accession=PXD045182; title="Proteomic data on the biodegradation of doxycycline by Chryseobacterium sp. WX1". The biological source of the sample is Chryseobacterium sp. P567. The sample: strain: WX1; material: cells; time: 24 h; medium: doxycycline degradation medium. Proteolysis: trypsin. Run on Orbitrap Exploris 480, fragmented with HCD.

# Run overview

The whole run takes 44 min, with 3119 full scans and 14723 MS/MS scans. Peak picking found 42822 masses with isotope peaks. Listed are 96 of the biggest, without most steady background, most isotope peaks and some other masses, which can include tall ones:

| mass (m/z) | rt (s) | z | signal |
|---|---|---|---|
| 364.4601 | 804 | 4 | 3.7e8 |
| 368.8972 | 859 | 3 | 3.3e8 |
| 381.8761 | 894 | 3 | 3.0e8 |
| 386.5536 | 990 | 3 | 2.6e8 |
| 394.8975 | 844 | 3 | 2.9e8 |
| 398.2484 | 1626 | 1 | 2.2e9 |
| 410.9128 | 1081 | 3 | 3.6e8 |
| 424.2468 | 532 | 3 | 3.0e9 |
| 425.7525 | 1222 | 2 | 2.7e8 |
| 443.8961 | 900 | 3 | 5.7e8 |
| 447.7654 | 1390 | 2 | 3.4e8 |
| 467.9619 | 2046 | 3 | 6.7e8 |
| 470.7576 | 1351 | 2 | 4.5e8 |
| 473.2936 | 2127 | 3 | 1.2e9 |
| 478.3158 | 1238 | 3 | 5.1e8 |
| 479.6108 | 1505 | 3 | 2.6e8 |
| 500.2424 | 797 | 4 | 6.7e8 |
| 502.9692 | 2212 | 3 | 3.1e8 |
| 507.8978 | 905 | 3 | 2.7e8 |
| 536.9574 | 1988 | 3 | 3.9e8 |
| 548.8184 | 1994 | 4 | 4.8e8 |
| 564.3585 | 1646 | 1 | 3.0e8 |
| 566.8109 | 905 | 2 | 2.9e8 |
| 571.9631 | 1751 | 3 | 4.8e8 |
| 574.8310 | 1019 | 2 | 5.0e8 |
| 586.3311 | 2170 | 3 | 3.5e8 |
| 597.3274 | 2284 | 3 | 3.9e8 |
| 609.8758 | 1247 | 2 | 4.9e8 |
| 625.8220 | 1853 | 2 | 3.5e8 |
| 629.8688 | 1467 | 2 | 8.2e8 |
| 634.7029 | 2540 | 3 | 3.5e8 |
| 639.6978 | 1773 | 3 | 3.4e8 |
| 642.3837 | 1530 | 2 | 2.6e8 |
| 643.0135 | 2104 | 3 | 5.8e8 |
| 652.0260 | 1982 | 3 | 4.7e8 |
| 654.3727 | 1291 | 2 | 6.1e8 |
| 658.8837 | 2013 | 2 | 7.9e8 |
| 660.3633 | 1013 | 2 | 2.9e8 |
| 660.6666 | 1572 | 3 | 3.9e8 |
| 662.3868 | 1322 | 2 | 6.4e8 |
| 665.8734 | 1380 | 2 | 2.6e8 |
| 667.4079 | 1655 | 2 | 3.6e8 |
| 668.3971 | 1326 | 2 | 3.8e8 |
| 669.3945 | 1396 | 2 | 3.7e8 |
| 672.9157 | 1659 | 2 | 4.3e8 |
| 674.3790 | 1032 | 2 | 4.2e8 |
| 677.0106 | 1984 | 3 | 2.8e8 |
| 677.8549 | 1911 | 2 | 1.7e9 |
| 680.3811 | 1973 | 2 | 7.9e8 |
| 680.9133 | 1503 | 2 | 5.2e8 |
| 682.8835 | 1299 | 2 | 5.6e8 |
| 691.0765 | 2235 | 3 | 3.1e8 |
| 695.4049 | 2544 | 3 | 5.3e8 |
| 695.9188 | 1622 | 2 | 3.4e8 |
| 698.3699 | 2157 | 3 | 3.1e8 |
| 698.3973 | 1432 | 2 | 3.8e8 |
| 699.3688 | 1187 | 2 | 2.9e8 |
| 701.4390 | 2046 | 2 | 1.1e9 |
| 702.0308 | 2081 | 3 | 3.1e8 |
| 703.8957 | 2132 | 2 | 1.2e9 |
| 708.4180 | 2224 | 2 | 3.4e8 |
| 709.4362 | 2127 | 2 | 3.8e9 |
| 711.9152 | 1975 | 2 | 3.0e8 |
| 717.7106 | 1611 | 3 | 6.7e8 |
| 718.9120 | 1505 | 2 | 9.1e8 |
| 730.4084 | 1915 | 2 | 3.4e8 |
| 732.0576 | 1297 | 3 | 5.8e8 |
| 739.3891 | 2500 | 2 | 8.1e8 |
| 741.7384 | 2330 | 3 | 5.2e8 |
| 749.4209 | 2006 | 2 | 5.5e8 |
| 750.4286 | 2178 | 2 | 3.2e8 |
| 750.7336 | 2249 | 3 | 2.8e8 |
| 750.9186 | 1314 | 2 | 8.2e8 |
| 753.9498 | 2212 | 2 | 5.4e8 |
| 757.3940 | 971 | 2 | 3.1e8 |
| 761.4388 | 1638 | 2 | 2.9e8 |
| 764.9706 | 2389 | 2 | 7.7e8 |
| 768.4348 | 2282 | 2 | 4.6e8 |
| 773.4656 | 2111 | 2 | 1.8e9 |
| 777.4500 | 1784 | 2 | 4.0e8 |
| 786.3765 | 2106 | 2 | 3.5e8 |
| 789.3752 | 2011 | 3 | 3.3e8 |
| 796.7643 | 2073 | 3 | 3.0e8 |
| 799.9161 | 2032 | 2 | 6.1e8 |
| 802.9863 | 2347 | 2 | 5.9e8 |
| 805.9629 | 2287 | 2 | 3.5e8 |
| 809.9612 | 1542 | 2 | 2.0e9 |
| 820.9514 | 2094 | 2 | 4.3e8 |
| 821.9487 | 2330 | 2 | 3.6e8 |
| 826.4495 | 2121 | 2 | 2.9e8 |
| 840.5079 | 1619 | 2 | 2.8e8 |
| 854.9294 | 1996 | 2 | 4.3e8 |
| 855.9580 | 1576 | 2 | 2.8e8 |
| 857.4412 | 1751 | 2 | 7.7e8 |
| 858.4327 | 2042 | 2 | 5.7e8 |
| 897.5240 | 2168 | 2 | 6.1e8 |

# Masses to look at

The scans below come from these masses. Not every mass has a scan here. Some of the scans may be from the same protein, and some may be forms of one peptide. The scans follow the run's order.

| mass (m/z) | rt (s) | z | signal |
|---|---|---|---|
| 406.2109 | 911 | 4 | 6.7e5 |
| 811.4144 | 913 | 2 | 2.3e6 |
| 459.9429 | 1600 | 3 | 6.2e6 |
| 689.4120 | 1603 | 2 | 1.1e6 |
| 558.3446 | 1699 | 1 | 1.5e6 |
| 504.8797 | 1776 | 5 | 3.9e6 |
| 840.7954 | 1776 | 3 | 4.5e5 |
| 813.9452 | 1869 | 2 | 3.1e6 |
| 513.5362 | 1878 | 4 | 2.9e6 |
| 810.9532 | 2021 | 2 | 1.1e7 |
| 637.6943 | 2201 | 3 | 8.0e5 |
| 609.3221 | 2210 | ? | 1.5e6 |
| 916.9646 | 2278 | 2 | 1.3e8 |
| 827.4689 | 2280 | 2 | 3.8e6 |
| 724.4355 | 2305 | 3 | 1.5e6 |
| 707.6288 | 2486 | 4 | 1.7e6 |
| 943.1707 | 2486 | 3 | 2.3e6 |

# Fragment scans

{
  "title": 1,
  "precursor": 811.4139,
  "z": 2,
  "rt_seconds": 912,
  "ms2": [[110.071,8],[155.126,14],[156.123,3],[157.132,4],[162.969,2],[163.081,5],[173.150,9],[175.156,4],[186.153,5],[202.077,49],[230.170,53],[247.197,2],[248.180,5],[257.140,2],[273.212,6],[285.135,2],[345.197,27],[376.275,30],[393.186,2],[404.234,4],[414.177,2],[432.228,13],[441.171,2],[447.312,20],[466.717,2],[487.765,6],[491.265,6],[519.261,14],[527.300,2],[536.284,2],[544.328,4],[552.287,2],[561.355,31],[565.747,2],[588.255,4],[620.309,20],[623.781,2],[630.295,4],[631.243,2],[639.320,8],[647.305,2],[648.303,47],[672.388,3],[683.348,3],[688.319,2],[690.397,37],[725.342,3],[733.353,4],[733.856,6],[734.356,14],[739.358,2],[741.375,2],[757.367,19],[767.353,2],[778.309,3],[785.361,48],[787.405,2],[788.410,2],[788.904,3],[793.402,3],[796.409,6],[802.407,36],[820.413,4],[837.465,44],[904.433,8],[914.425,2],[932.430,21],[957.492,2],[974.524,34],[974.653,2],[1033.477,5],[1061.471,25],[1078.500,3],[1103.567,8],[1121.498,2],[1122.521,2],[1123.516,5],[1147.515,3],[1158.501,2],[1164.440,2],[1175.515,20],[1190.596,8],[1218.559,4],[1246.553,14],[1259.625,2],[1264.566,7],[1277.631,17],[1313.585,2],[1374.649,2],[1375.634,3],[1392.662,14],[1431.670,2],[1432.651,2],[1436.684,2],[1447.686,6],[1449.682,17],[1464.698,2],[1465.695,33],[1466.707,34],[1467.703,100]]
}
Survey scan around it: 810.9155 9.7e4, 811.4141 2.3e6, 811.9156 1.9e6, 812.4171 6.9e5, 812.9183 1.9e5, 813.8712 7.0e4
Explained peaks: 376.275 (y1+ +K[TMT6plex]) | 447.312 (y2+ +A) | 561.355 (y3+ +N) | 690.397 (y4+ +E) | 837.465 (y5+ +F) | 974.524 (y6+ +H) | 487.765 (y6++) | 1103.567 (y7+ +E) | 552.287 (y7++) | 1190.596 (y8+ +S) | 1277.631 (y9+ +S) | 639.320 (y9++) | 345.197 (b1+ +[TMT6plex]-D) | 432.228 (b2+ +S) | 519.261 (b3+ +S) | 648.303 (b4+ +E) | 785.361 (b5+ +H) | 393.186 (b5++) | 932.430 (b6+ +F) | 466.717 (b6++) | 1061.471 (b7+ +E) | 1175.515 (b8+ +N) | 588.255 (b8++) | 1246.553 (b9+ +A) | 623.781 (b9++) | 544.328 (y3-NH3+) | 672.388 (y4-H2O+) | 957.492 (y6-NH3+) | 1259.625 (y9-H2O+) | 630.295 (b4-H2O+) | 767.353 (b5-H2O+) | 914.425 (b6-H2O+) | 404.234 (a2+) | 491.265 (a3+) | 620.309 (a4+) | 757.367 (a5+) | 904.433 (a6+) | 1033.477 (a7+) | 1147.515 (a8+) | 1218.559 (a9+) | 802.407 (precursor-H2O++) | 257.140 (HF-CO internal) | 285.135 (HF internal) | 414.177 (EHF internal) | 441.171 (SSEH internal) | 110.071 (imm(H)) | 230.170 (cleaved tag)
Proposed peptide: [TMT6plex]-DSSEHFENAK[TMT6plex], 0.99
From: Dihydrolipoyl dehydrogenase (lpdA, A0A411DQB5, Chryseobacterium indologenes)

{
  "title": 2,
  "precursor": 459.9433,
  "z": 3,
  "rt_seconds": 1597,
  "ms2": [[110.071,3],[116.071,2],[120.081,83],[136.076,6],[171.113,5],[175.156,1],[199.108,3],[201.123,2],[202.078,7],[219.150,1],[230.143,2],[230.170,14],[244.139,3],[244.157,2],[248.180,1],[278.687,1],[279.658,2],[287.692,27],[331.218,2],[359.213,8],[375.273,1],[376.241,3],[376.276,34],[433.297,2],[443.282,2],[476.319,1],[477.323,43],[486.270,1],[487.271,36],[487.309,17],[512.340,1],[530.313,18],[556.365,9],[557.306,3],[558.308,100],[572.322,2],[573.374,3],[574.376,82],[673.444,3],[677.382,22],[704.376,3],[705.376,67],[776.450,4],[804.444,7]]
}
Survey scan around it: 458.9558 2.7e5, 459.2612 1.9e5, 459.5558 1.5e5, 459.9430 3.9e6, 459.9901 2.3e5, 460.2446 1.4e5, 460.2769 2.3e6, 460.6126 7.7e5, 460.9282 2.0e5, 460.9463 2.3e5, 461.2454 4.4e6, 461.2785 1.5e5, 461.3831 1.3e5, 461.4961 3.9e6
Explained peaks: 376.276 (y1+ +K[TMT6plex]) | 477.323 (y2+ +T) | 574.376 (y3+ +P) | 287.692 (y3++) | 673.444 (y4+ +V) | 359.213 (b1+ +[TMT6plex]-E) | 487.271 (b2+ +Q) | 558.308 (b3+ +A) | 705.376 (b4+ +F) | 804.444 (b5+ +V) | 556.365 (y3-H2O+) | 278.687 (y3-H2O++) | 331.218 (a1+) | 530.313 (a3+) | 677.382 (a4+) | 776.450 (a5+) | 171.113 (PT-CO internal) | 199.108 (PT internal) | 120.081 (imm(F)) | 230.170 (cleaved tag)
Proposed peptide: [TMT6plex]-EQAFVPTK[TMT6plex], 0.98
From: CinA-like protein (EU348_16590, A0A411DQQ3, Chryseobacterium indologenes)

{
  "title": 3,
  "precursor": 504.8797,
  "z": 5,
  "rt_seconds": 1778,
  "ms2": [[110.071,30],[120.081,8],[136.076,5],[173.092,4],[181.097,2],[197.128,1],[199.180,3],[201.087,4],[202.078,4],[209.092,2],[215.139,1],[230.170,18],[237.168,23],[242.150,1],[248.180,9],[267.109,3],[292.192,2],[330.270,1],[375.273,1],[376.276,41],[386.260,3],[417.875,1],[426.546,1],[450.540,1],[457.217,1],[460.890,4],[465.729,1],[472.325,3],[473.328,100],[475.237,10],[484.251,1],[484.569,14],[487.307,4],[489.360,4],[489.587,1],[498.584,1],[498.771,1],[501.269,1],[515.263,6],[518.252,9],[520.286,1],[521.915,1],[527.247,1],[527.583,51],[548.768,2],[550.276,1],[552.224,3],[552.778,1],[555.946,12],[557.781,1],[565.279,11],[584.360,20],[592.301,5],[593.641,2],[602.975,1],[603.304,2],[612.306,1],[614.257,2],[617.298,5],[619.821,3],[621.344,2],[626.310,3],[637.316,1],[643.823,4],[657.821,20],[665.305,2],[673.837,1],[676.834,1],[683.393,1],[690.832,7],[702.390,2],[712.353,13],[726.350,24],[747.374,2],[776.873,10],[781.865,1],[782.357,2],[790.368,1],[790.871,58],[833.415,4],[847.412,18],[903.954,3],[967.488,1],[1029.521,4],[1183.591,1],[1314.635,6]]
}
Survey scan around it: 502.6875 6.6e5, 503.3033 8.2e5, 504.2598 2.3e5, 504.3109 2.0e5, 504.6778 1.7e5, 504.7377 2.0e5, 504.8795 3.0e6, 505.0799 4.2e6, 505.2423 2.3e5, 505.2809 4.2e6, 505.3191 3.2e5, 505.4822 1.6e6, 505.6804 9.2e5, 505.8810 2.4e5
Explained peaks: 376.276 (y1+ +K[TMT6plex]) | 473.328 (y2+ +P) | 237.168 (y2++) | 465.729 (b6++) | 1029.521 (b7+ +V) | 515.263 (b7++) | 1183.591 (b9+ +PG) | 592.301 (b9++) | 1314.635 (b10+ +M) | 657.821 (b10++) | 726.350 (b11++ +H) | 484.569 (b11+++) | 790.871 (b12++ +E) | 527.583 (b12+++) | 847.412 (b13++ +I) | 565.279 (b13+++) | 903.954 (b14++ +I) | 602.975 (b14+++) | 584.360 (y3-NH3+) | 781.865 (b12-H2O++) | 197.128 (VP internal) | 242.150 (IQ internal) | 267.109 (HE internal) | 552.224 (PGMHE internal) | 665.305 (PGMHEI internal) | 110.071 (imm(H)) | 120.081 (imm(F)) | 230.170 (cleaved tag)
Proposed peptide: [TMT6plex]-AEFHESVPGMHEIIIQPK[TMT6plex], 0.99
From: Ribosomal protein L11 methyltransferase (prmA, A0A411DR38, Chryseobacterium indologenes)

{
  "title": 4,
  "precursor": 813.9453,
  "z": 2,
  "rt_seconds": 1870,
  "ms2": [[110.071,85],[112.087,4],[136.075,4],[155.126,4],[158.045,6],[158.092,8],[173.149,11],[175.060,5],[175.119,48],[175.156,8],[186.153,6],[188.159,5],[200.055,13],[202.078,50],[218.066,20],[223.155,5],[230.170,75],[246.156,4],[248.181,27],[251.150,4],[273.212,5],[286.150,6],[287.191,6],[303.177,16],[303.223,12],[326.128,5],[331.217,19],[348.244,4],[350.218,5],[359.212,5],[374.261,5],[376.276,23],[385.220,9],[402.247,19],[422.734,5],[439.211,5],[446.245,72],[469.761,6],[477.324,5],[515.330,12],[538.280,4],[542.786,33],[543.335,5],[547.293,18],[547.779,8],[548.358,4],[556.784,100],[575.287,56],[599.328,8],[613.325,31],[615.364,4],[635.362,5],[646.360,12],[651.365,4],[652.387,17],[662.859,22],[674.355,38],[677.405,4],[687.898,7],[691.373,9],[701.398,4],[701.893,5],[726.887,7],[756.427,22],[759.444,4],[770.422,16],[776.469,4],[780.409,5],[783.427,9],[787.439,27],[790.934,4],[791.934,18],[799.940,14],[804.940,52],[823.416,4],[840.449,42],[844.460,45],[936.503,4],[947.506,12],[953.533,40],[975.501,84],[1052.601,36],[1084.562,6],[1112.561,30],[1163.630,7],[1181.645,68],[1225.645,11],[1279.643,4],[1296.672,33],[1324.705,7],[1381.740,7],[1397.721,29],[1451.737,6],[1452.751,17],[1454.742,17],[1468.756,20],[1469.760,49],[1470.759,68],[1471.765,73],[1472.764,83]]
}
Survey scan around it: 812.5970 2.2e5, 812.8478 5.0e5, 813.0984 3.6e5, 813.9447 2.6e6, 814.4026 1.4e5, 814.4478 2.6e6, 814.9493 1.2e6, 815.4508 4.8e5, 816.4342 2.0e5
Explained peaks: 175.119 (y1+ +R) | 246.156 (y2+ +A) | 303.177 (y3+ +G) | 402.247 (y4+ +V) | 515.330 (y5+ +I) | 652.387 (y6+ +H) | 783.427 (y7+ +M) | 840.449 (y8+ +G) | 953.533 (y9+ +L) | 1052.601 (y10+ +V) | 1181.645 (y11+ +E) | 1296.672 (y12+ +D) | 331.217 (b1+ +[TMT6plex]-T) | 446.245 (b2+ +D) | 575.287 (b3+ +E) | 674.355 (b4+ +V) | 787.439 (b5+ +L) | 844.460 (b6+ +G) | 975.501 (b7+ +M) | 1112.561 (b8+ +H) | 556.784 (b8++) | 1225.645 (b9+ +I) | 613.325 (b9++) | 1324.705 (b10+ +V) | 662.859 (b10++) | 1381.740 (b11+ +G) | 691.373 (b11++) | 726.887 (b12++ +A) | 158.092 (y1-NH3+) | 286.150 (y3-NH3+) | 385.220 (y4-NH3+) | 635.362 (y6-NH3+) | 823.416 (y8-NH3+) | 936.503 (y9-NH3+) | 1163.630 (y11-H2O+) | 1279.643 (y12-NH3+) | 547.779 (b8-H2O++) | 303.223 (a1+) | 547.293 (a3+) | 646.360 (a4+) | 759.444 (a5+) | 947.506 (a7+) | 1084.562 (a8+) | 804.940 (precursor-H2O++) | 223.155 (HI-CO internal) | 251.150 (HI internal) | 326.128 (GMH internal) | 350.218 (HIV internal) | 439.211 (LGMH internal) | 110.071 (imm(H)) | 112.087 (imm(R-NH3)) | 230.170 (cleaved tag)
Proposed peptide: [TMT6plex]-TDEVLGMHIVGAR, 0.99
From: Dihydrolipoyl dehydrogenase (lpdA, A0A411DQB5, Chryseobacterium indologenes)

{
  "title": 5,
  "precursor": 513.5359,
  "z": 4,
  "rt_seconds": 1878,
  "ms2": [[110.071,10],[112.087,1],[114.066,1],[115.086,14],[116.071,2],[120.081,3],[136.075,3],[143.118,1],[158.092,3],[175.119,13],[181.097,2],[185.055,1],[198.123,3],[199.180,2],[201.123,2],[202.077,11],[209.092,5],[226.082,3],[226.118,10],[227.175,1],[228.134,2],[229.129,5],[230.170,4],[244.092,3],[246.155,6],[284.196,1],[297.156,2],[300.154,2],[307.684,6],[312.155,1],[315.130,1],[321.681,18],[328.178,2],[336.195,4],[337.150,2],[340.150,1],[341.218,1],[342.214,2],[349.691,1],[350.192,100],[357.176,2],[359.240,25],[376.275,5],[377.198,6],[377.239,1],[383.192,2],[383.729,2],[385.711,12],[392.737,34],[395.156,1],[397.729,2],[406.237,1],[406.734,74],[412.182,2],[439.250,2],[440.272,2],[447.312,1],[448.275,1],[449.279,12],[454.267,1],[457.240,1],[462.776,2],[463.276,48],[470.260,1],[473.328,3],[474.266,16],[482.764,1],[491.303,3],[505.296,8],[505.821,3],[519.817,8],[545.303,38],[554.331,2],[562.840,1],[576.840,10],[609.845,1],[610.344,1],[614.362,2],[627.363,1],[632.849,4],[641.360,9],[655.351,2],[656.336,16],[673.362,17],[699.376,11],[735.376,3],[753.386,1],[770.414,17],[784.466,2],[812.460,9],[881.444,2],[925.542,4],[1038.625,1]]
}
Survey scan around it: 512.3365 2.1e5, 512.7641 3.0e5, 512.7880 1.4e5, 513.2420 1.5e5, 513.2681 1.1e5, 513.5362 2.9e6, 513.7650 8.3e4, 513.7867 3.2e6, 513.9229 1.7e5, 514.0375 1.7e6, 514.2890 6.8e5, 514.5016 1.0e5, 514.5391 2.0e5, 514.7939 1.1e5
Explained peaks: 175.119 (y1+ +R) | 246.155 (y2+ +A) | 359.240 (y3+ +I) | 474.266 (y4+ +D) | 545.303 (y5+ +A) | 673.362 (y6+ +Q) | 770.414 (y7+ +P) | 385.711 (y7++) | 377.239 (b1+ +[TMT6plex]-F) | 448.275 (b2+ +A) | 505.296 (b3+ +G) | 321.681 (b4++ +H) | 699.376 (b5+ +G) | 350.192 (b5++) | 812.460 (b6+ +I) | 406.734 (b6++) | 925.542 (b7+ +I) | 463.276 (b7++) | 1038.625 (b8+ +I) | 519.817 (b8++) | 576.840 (b9++ +N) | 641.360 (b10++ +E) | 158.092 (y1-NH3+) | 229.129 (y2-NH3+) | 342.214 (y3-NH3+) | 457.240 (y4-NH3+) | 655.351 (y6-H2O+) | 656.336 (y6-NH3+) | 328.178 (y6-H2O++) | 753.386 (y7-NH3+) | 377.198 (y7-NH3++) | 881.444 (y8-H2O+) | 397.729 (b6-H2O++) | 454.267 (b7-H2O++) | 632.849 (b10-NH3++) | 784.466 (a6+) | 198.123 (PQ-CO internal) | 199.180 (II-CO internal) | 226.082 (NE-H2O internal) | 226.118 (PQ internal) | 227.175 (II internal) | 228.134 (IN internal) | 244.092 (NE internal) | 284.196 (GII internal) | 297.156 (PQA internal) | 300.154 (ADI internal) | 315.130 (QAD internal) | 341.218 (IIN internal) | 357.176 (INE internal) | 412.182 (PQAD internal) | 470.260 (IINE internal) | 110.071 (imm(H)) | 112.087 (imm(R-NH3)) | 120.081 (imm(F)) | 230.170 (cleaved tag)
Proposed peptide: [TMT6plex]-FAGHGIIINEPQADIAR, 0.99
From: Dihydrolipoyl dehydrogenase (lpdA, A0A411DQB5, Chryseobacterium indologenes)

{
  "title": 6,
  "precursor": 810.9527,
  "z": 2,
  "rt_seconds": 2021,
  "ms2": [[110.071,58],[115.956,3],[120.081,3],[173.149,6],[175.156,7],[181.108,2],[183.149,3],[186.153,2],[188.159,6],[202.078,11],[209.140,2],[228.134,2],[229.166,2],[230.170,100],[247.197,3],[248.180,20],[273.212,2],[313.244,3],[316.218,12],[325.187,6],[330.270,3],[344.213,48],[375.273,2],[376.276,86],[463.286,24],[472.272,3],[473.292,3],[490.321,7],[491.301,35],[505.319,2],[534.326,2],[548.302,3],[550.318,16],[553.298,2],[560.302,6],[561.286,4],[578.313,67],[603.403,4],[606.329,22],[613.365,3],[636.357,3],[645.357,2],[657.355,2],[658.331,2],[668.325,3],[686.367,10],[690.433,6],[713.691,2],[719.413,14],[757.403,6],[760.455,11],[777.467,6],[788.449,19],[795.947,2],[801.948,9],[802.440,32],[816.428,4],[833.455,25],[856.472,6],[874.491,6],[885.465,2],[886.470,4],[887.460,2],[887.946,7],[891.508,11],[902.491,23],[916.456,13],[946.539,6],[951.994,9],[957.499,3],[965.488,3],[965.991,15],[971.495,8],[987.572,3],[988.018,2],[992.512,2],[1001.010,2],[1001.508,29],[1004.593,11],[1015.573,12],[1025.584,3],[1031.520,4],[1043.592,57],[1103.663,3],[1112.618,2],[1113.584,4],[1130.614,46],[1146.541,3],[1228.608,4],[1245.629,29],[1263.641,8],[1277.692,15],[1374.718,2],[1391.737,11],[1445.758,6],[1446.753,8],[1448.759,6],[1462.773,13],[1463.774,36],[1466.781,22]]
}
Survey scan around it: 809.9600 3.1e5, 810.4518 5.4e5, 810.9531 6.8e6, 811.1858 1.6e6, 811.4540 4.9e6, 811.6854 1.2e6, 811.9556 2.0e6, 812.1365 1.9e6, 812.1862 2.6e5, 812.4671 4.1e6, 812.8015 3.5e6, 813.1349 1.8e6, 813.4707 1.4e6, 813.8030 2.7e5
Explained peaks: 376.276 (y1+ +K[TMT6plex]) | 491.301 (y2+ +D) | 606.329 (y3+ +D) | 719.413 (y4+ +I) | 833.455 (y5+ +N) | 946.539 (y6+ +I) | 1043.592 (y7+ +P) | 1277.692 (y9+ +FS) | 344.213 (b1+ +[TMT6plex]-N) | 578.313 (b3+ +FS) | 788.449 (b5+ +PI) | 902.491 (b6+ +N) | 1015.573 (b7+ +I) | 1245.629 (b9+ +DD) | 473.292 (y2-H2O+) | 816.428 (y5-NH3+) | 1025.584 (y7-H2O+) | 1112.618 (y8-H2O+) | 560.302 (b3-H2O+) | 561.286 (b3-NH3+) | 657.355 (b4-H2O+) | 885.465 (b6-NH3+) | 1113.584 (b8-NH3+) | 1228.608 (b9-NH3+) | 316.218 (a1+) | 463.286 (a2+) | 550.318 (a3+) | 760.455 (a5+) | 874.491 (a6+) | 801.948 (precursor-H2O++) | 802.440 (precursor-NH3++) | 228.134 (IN internal) | 325.187 (PIN internal) | 553.298 (PINID internal) | 668.325 (PINIDD internal) | 120.081 (imm(F)) | 230.170 (cleaved tag)
Proposed peptide: [TMT6plex]-NFSPINIDDK[TMT6plex], 0.99
From: Ribosomal protein L11 methyltransferase (prmA, A0A411DR38, Chryseobacterium indologenes)

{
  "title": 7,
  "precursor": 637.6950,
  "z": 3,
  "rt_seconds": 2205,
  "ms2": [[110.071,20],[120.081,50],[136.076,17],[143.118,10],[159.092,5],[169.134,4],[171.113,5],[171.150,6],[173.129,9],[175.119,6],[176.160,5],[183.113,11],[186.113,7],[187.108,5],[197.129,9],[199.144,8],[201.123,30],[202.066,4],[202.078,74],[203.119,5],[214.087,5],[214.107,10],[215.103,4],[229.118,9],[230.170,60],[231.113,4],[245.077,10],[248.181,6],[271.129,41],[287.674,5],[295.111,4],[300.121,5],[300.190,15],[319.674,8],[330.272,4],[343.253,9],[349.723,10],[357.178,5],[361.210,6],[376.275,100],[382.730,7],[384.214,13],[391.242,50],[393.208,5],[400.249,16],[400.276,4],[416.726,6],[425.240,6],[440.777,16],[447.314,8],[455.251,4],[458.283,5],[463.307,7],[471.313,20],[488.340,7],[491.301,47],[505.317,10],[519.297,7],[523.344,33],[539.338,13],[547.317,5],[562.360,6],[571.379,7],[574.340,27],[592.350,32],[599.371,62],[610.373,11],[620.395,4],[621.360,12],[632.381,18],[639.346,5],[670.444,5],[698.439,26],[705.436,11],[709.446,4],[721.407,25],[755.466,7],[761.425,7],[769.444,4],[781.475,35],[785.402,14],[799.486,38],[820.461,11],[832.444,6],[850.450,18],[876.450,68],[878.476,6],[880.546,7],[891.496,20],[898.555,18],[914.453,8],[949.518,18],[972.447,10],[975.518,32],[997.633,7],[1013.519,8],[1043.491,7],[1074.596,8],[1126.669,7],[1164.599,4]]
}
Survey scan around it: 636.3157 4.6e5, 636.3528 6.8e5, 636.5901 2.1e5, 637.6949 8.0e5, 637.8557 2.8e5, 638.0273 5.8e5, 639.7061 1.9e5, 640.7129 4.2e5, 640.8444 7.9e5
Explained peaks: 376.275 (y1+ +K[TMT6plex]) | 491.301 (y2+ +D) | 319.674 (y3++ +M[Oxidation]) | 785.402 (y4+ +F) | 393.208 (y4++) | 914.453 (y5+ +E) | 1013.519 (y6+ +V) | 343.253 (b1+ +[TMT6plex]-L) | 400.276 (b2+ +G) | 471.313 (b3+ +A) | 599.371 (b4+ +Q) | 698.439 (b5+ +V) | 799.486 (b6+ +T) | 898.555 (b7+ +V) | 997.633 (b8+ +V) | 1126.669 (b9+ +E) | 574.340 (y3-CH4SO+) | 287.674 (y3-CH4SO++) | 721.407 (y4-CH4SO+) | 361.210 (y4-CH4SO++) | 850.450 (y5-CH4SO+) | 949.518 (y6-CH4SO+) | 781.475 (b6-H2O+) | 880.546 (b7-H2O+) | 571.379 (a4+) | 670.444 (a5+) | 300.190 (VTV internal) | 120.081 (imm(F)) | 230.170 (cleaved tag)
Proposed peptide: [TMT6plex]-LGAQVTVVEFM[Oxidation]DK[TMT6plex], 0.99
From: Dihydrolipoyl dehydrogenase (lpdA, A0A411DQB5, Chryseobacterium indologenes)

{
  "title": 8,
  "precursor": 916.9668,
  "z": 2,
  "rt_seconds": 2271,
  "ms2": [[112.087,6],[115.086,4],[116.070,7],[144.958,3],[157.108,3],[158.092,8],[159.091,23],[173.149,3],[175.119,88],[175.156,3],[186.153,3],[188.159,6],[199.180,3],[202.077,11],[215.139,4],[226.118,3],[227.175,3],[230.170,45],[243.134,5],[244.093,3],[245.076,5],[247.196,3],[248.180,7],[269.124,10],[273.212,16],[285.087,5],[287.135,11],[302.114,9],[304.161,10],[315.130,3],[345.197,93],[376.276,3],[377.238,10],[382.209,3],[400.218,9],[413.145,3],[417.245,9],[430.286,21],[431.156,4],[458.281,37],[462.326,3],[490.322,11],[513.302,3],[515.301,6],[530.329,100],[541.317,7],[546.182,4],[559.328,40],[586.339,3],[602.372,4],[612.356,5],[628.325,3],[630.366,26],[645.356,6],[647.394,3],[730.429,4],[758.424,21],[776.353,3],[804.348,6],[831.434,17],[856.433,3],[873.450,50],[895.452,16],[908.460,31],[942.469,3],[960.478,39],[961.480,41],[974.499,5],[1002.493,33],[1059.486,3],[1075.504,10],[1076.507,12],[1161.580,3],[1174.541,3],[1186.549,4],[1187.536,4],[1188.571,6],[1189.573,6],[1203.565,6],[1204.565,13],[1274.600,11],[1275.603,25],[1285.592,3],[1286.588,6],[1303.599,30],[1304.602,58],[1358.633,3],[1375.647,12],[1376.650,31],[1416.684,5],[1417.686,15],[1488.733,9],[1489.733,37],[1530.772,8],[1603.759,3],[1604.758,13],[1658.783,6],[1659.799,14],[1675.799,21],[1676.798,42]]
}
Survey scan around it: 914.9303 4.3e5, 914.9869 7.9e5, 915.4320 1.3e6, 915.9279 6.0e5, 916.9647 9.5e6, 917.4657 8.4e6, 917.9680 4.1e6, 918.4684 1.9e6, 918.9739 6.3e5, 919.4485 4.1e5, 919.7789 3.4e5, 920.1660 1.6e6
Explained peaks: 175.119 (y1+ +R) | 304.161 (y2+ +E) | 417.245 (y3+ +L) | 530.329 (y4+ +L) | 645.356 (y5+ +D) | 831.434 (y6+ +W) | 960.478 (y7+ +E) | 1075.504 (y8+ +D) | 1203.565 (y9+ +Q) | 1274.600 (y10+ +A) | 1375.647 (y11+ +T) | 1488.733 (y12+ +L) | 345.197 (b1+ +[TMT6plex]-D) | 458.281 (b2+ +L) | 559.328 (b3+ +T) | 630.366 (b4+ +A) | 758.424 (b5+ +Q) | 873.450 (b6+ +D) | 1002.493 (b7+ +E) | 1188.571 (b8+ +W) | 1303.599 (b9+ +D) | 1416.684 (b10+ +L) | 157.108 (y1-H2O+) | 158.092 (y1-NH3+) | 287.135 (y2-NH3+) | 400.218 (y3-NH3+) | 513.302 (y4-NH3+) | 628.325 (y5-NH3+) | 942.469 (y7-H2O+) | 1358.633 (y11-NH3+) | 541.317 (b3-H2O+) | 612.356 (b4-H2O+) | 1285.592 (b9-H2O+) | 430.286 (a2+) | 602.372 (a4+) | 730.429 (a5+) | 974.499 (a7+) | 1275.603 (a9+) | 199.180 (LL-CO internal) | 215.139 (LT internal) | 227.175 (LL internal) | 243.134 (LE internal) | 244.093 (QD internal) | 245.076 (DE internal) | 302.114 (WD internal) | 315.130 (AQD internal) | 413.145 (DEW-H2O internal) | 431.156 (DEW internal) | 546.182 (DEWD internal) | 112.087 (imm(R-NH3)) | 159.091 (imm(W)) | 230.170 (cleaved tag) | 961.480 (y7+ M+1) | 1076.507 (y8+ M+1) | 1189.573 (b8+ M+1)
Proposed peptide: [TMT6plex]-DLTAQDEWDLLER, 0.99
From: Deoxyhypusine synthase (EU348_06370, A0A411DKD4, Chryseobacterium indologenes)

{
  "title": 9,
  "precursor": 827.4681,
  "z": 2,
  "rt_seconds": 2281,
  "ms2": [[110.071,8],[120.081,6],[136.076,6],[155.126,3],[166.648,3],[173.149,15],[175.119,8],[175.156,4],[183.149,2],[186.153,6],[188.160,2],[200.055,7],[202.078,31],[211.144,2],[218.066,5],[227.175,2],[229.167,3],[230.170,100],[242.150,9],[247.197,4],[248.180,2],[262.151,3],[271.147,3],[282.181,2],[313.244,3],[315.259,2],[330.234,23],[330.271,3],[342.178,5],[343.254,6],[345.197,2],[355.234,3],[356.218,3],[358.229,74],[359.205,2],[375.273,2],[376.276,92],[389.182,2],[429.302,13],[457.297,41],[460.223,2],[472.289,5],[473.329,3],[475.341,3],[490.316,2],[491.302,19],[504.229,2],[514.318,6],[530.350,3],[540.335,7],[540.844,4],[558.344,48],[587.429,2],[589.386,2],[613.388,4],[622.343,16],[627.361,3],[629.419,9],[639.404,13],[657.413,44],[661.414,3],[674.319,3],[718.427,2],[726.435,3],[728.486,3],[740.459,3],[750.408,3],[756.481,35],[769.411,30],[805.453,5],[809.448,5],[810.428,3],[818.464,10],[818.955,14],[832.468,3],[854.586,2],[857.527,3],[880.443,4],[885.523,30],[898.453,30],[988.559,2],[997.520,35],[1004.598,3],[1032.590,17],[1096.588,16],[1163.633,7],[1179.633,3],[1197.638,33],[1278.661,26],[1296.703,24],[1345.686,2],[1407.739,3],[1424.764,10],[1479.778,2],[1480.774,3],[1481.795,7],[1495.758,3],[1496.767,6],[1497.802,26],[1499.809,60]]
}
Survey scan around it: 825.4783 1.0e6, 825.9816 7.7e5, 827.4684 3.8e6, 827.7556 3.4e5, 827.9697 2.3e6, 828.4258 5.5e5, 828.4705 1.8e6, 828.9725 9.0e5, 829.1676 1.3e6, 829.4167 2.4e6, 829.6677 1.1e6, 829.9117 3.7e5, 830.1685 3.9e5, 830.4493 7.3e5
Explained peaks: 376.276 (y1+ +K[TMT6plex]) | 491.302 (y2+ +D) | 622.343 (y3+ +M) | 769.411 (y4+ +F) | 898.453 (y5+ +E) | 997.520 (y6+ +V) | 1096.588 (y7+ +V) | 1197.638 (y8+ +T) | 1296.703 (y9+ +V) | 358.229 (b1+ +[TMT6plex]-Q) | 457.297 (b2+ +V) | 558.344 (b3+ +T) | 657.413 (b4+ +V) | 756.481 (b5+ +V) | 885.523 (b6+ +E) | 1032.590 (b7+ +F) | 1163.633 (b8+ +M) | 1278.661 (b9+ +D) | 880.443 (y5-H2O+) | 1179.633 (y8-H2O+) | 540.335 (b3-H2O+) | 639.404 (b4-H2O+) | 330.234 (a1+) | 429.302 (a2+) | 530.350 (a3+) | 629.419 (a4+) | 728.486 (a5+) | 857.527 (a6+) | 1004.598 (a7+) | 818.464 (precursor-H2O++) | 818.955 (precursor-NH3++) | 120.081 (imm(F)) | 230.170 (cleaved tag)
Proposed peptide: [TMT6plex]-QVTVVEFMDK[TMT6plex], 0.99
From: Dihydrolipoyl dehydrogenase (lpdA, A0A411DQB5, Chryseobacterium indologenes)

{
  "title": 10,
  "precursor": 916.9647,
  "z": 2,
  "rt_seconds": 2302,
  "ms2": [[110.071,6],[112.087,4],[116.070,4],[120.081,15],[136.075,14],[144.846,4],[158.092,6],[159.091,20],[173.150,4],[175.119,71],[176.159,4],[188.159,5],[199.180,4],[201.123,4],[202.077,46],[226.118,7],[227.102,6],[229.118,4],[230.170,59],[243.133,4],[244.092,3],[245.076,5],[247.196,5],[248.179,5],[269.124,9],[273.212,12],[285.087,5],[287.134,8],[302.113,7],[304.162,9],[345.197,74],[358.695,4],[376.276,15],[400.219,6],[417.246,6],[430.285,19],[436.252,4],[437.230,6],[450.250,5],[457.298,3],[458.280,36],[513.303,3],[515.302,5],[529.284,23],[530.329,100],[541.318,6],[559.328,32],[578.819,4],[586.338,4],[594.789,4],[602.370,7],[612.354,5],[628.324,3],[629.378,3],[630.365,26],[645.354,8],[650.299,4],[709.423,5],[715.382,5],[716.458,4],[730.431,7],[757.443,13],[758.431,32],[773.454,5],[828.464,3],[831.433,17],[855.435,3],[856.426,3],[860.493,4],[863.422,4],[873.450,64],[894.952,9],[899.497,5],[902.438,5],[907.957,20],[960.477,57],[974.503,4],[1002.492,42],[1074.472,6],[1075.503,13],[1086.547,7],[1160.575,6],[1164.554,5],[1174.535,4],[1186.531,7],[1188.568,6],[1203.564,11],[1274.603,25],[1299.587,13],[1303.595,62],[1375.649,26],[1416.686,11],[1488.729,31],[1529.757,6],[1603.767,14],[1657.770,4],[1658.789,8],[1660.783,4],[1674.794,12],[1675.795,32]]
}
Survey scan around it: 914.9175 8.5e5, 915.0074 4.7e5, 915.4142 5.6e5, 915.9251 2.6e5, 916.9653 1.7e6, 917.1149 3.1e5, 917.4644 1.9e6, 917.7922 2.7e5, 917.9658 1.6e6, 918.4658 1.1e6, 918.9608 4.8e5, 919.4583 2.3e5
The same precursor as scan 8. Shared peaks include that scan's y5+, y6+, y7+, y8+, y9+, y10+, y11+ and y12+.
Explained peaks: 175.119 (y1+ +R) | 304.162 (y2+ +E) | 417.246 (y3+ +L) | 530.329 (y4+ +L) | 645.354 (y5+ +D) | 831.433 (y6+ +W) | 960.477 (y7+ +E) | 1075.503 (y8+ +D) | 1203.564 (y9+ +Q) | 1274.603 (y10+ +A) | 1375.649 (y11+ +T) | 1488.729 (y12+ +L) | 345.197 (b1+ +[TMT6plex]-D) | 458.280 (b2+ +L) | 559.328 (b3+ +T) | 630.365 (b4+ +A) | 758.431 (b5+ +Q) | 873.450 (b6+ +D) | 1002.492 (b7+ +E) | 1188.568 (b8+ +W) | 1303.595 (b9+ +D) | 1416.686 (b10+ +L) | 1529.757 (b11+ +L) | 158.092 (y1-NH3+) | 287.134 (y2-NH3+) | 400.219 (y3-NH3+) | 513.303 (y4-NH3+) | 628.324 (y5-NH3+) | 1186.531 (y9-NH3+) | 541.318 (b3-H2O+) | 612.354 (b4-H2O+) | 855.435 (b6-H2O+) | 856.426 (b6-NH3+) | 430.285 (a2+) | 602.370 (a4+) | 730.431 (a5+) | 974.503 (a7+) | 1160.575 (a8+) | 907.957 (precursor-H2O++) | 201.123 (DL-CO internal) | 229.118 (DL internal) | 243.133 (LE internal) | 244.092 (QD internal) | 245.076 (DE internal) | 302.113 (WD internal) | 112.087 (imm(R-NH3)) | 159.091 (imm(W)) | 230.170 (cleaved tag)
Proposed peptide: [TMT6plex]-DLTAQDEWDLLER, 0.99
From: Deoxyhypusine synthase (EU348_06370, A0A411DKD4, Chryseobacterium indologenes)

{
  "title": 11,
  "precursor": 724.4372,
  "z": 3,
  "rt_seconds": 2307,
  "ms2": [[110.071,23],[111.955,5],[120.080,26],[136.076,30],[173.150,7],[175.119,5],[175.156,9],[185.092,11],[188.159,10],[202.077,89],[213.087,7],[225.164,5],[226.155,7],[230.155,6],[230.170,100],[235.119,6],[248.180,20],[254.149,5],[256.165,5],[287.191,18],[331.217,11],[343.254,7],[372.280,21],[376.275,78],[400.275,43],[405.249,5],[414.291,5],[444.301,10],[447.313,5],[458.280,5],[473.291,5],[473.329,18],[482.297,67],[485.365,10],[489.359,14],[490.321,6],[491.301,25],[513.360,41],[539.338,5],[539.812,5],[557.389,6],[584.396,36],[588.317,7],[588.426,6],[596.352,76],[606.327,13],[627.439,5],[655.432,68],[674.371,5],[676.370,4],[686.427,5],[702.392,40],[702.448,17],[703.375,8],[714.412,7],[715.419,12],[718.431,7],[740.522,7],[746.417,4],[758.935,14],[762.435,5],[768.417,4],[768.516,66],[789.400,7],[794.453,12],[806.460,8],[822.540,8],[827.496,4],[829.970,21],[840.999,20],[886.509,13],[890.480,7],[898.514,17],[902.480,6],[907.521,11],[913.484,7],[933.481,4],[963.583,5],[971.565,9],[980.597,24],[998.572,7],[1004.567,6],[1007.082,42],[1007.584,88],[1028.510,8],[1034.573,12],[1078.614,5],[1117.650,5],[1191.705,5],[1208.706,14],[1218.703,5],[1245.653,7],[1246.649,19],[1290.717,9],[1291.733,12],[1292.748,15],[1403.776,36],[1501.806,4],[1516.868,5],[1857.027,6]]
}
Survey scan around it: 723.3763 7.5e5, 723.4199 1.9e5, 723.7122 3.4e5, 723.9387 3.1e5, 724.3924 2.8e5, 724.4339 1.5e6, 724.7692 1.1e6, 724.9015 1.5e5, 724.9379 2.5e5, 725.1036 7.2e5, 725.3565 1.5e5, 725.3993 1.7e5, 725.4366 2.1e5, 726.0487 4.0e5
Explained peaks: 376.275 (y1+ +K[TMT6plex]) | 491.301 (y2+ +D) | 606.327 (y3+ +D) | 963.583 (y4+ +K[TMT6plex]) | 482.297 (y4++) | 1078.614 (y5+ +D) | 539.812 (y5++) | 1191.705 (y6+ +I) | 596.352 (y6++) | 1403.776 (y8+ +PD) | 702.392 (y8++) | 1516.868 (y9+ +L) | 758.935 (y9++) | 794.453 (y10++ +A) | 829.970 (y11++ +A) | 886.509 (y12++ +I) | 287.191 (b1+ +[TMT6plex]-G) | 400.275 (b2+ +L) | 513.360 (b3+ +I) | 584.396 (b4+ +A) | 655.432 (b5+ +A) | 768.516 (b6+ +L) | 980.597 (b8+ +PD) | 1208.706 (b10+ +ID) | 840.999 (b12++ +K[TMT6plex]D) | 898.514 (b13++ +D) | 473.291 (y2-H2O+) | 588.317 (y3-H2O+) | 372.280 (a2+) | 485.365 (a3+) | 627.439 (a5+) | 740.522 (a6+) | 718.431 (precursor-H2O+++) | 185.092 (PD-CO internal) | 213.087 (PD internal) | 256.165 (IAA internal) | 913.484 (PDIDK[TMT6plex]D internal) | 230.170 (cleaved tag)
Proposed peptide: [TMT6plex]-GLIAALPDIDK[TMT6plex]DDK[TMT6plex], 0.99
From: AraC family transcriptional regulator (EU348_11485, A0A411DN30, Chryseobacterium indologenes)

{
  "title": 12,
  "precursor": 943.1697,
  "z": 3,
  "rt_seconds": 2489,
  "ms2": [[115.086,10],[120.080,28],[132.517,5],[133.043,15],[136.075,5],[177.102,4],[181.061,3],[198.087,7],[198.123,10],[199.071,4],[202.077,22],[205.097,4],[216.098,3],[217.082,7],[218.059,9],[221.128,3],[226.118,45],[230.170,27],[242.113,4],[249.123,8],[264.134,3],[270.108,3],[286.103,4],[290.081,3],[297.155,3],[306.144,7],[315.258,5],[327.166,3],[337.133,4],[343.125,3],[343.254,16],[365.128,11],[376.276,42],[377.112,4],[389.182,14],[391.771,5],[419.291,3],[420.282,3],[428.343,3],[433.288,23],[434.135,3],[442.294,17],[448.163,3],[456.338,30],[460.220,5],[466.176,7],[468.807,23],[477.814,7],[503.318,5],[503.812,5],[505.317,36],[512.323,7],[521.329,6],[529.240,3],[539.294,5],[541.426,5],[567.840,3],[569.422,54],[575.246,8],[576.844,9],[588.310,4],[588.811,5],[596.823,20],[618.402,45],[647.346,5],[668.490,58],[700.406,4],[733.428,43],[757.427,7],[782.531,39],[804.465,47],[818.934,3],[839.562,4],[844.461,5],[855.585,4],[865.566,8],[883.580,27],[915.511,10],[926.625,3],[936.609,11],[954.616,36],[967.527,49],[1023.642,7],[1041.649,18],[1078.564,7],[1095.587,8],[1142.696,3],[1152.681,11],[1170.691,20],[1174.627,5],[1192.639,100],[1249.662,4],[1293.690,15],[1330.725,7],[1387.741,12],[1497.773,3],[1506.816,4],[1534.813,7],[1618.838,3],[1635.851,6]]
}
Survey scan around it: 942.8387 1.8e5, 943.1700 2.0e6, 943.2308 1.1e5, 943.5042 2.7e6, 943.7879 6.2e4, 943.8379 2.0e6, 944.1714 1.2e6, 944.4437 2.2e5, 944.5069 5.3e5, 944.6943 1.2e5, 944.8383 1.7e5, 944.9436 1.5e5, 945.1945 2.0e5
Explained peaks: 376.276 (y1+ +K[TMT6plex]) | 505.317 (y2+ +E) | 618.402 (y3+ +L) | 733.428 (y4+ +D) | 804.465 (y5+ +A) | 967.527 (y6+ +Y) | 1095.587 (y7+ +Q) | 1192.639 (y8+ +P) | 596.823 (y8++) | 1293.690 (y9+ +T) | 647.346 (y9++) | 1497.773 (y11+ +GF) | 343.254 (b1+ +[TMT6plex]-I) | 456.338 (b2+ +L) | 569.422 (b3+ +I) | 668.490 (b4+ +V) | 782.531 (b5+ +N) | 883.580 (b6+ +T) | 954.616 (b7+ +A) | 1041.649 (b8+ +S) | 1170.691 (b9+ +E) | 1330.725 (b10+ +C[Carbamidomethyl]) | 1387.741 (b11+ +G) | 1534.813 (b12+ +F) | 1635.851 (b13+ +T) | 1078.564 (y7-NH3+) | 539.294 (y7-H2O++) | 1174.627 (y8-H2O+) | 588.310 (y8-NH3++) | 865.566 (b6-H2O+) | 936.609 (b7-H2O+) | 1023.642 (b8-H2O+) | 1152.681 (b9-H2O+) | 1618.838 (b13-NH3+) | 315.258 (a1+) | 428.343 (a2+) | 541.426 (a3+) | 855.585 (a6+) | 926.625 (a7+) | 1142.696 (a9+) | 1506.816 (a12+) | 177.102 (GF-CO internal) | 198.087 (NT-H2O internal) | 198.123 (PQ-CO internal) | 199.071 (SE-H2O internal) | 205.097 (GF internal) | 216.098 (NT internal) | 217.082 (SE internal) | 218.059 (C[Carbamidomethyl]G internal) | 221.128 (FT-CO internal) | 226.118 (PQ internal) | 249.123 (FT internal) | 290.081 (EC[Carbamidomethyl] internal) | 306.144 (GFT internal) | 327.166 (TPQ internal) | 365.128 (C[Carbamidomethyl]GF internal) | 377.112 (SEC[Carbamidomethyl] internal) | 389.182 (PQY internal) | 434.135 (SEC[Carbamidomethyl]G internal) | 460.220 (PQYA internal) | 466.176 (C[Carbamidomethyl]GFT internal) | 575.246 (PQYAD internal) | 120.080 (imm(F)) | 133.043 (imm(C(cam))) | 136.075 (imm(Y)) | 230.170 (cleaved tag) | 588.811 (y8-NH3++ M+1)
Proposed peptide: [TMT6plex]-ILIVNTASEC[Carbamidomethyl]GFTPQYADLEK[TMT6plex], 0.99
From: Glutathione peroxidase (EG352_04020, A0A2P1DVY3, Chryseobacterium indologenes)

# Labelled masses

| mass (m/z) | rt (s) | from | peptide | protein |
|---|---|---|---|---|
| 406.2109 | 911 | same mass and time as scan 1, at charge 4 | [TMT6plex]-DSSEHFENAK[TMT6plex] | lpdA |
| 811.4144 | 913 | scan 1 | [TMT6plex]-DSSEHFENAK[TMT6plex] | lpdA |
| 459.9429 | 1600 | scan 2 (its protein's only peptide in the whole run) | [TMT6plex]-EQAFVPTK[TMT6plex] | CinA-like protein (A0A411DQQ3) (rests on one peptide) |
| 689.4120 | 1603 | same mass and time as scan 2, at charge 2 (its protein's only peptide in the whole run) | [TMT6plex]-EQAFVPTK[TMT6plex] | CinA-like protein (A0A411DQQ3) (rests on one peptide) |
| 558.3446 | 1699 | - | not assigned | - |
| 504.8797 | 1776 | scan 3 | [TMT6plex]-AEFHESVPGMHEIIIQPK[TMT6plex] | prmA |
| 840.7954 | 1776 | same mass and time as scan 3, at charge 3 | [TMT6plex]-AEFHESVPGMHEIIIQPK[TMT6plex] | prmA |
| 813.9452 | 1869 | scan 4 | [TMT6plex]-TDEVLGMHIVGAR | lpdA |
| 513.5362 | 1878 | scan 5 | [TMT6plex]-FAGHGIIINEPQADIAR | lpdA |
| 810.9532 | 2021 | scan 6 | [TMT6plex]-NFSPINIDDK[TMT6plex] | prmA |
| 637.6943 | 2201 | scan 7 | [TMT6plex]-LGAQVTVVEFM[Oxidation]DK[TMT6plex] | lpdA |
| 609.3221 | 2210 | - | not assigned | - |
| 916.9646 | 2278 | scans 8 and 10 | [TMT6plex]-DLTAQDEWDLLER | Deoxyhypusine synthase (A0A411DKD4) |
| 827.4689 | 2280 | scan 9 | [TMT6plex]-QVTVVEFMDK[TMT6plex] | lpdA |
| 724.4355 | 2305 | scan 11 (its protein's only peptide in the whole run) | [TMT6plex]-GLIAALPDIDK[TMT6plex]DDK[TMT6plex] | AraC family transcriptional regulator (A0A411DN30) (rests on one peptide) |
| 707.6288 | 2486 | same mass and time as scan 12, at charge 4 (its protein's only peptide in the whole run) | [TMT6plex]-ILIVNTASEC[Carbamidomethyl]GFTPQYADLEK[TMT6plex] | Glutathione peroxidase (A0A2P1DVY3) (rests on one peptide) |
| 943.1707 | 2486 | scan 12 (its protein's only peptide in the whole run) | [TMT6plex]-ILIVNTASEC[Carbamidomethyl]GFTPQYADLEK[TMT6plex] | Glutathione peroxidase (A0A2P1DVY3) (rests on one peptide) |

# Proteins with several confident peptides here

- Scans 1, 4, 5, 7 and 9: 5 peptides of Dihydrolipoyl dehydrogenase (lpdA, A0A411DQB5, Chryseobacterium indologenes). These scans cover residues 55-64, 67-83, 196-208 and 405-417 of its 467 residues.
- Scans 3 and 6: 2 peptides of Ribosomal protein L11 methyltransferase (prmA, A0A411DR38, Chryseobacterium indologenes). These scans cover residues 86-95 and 100-117 of its 275 residues.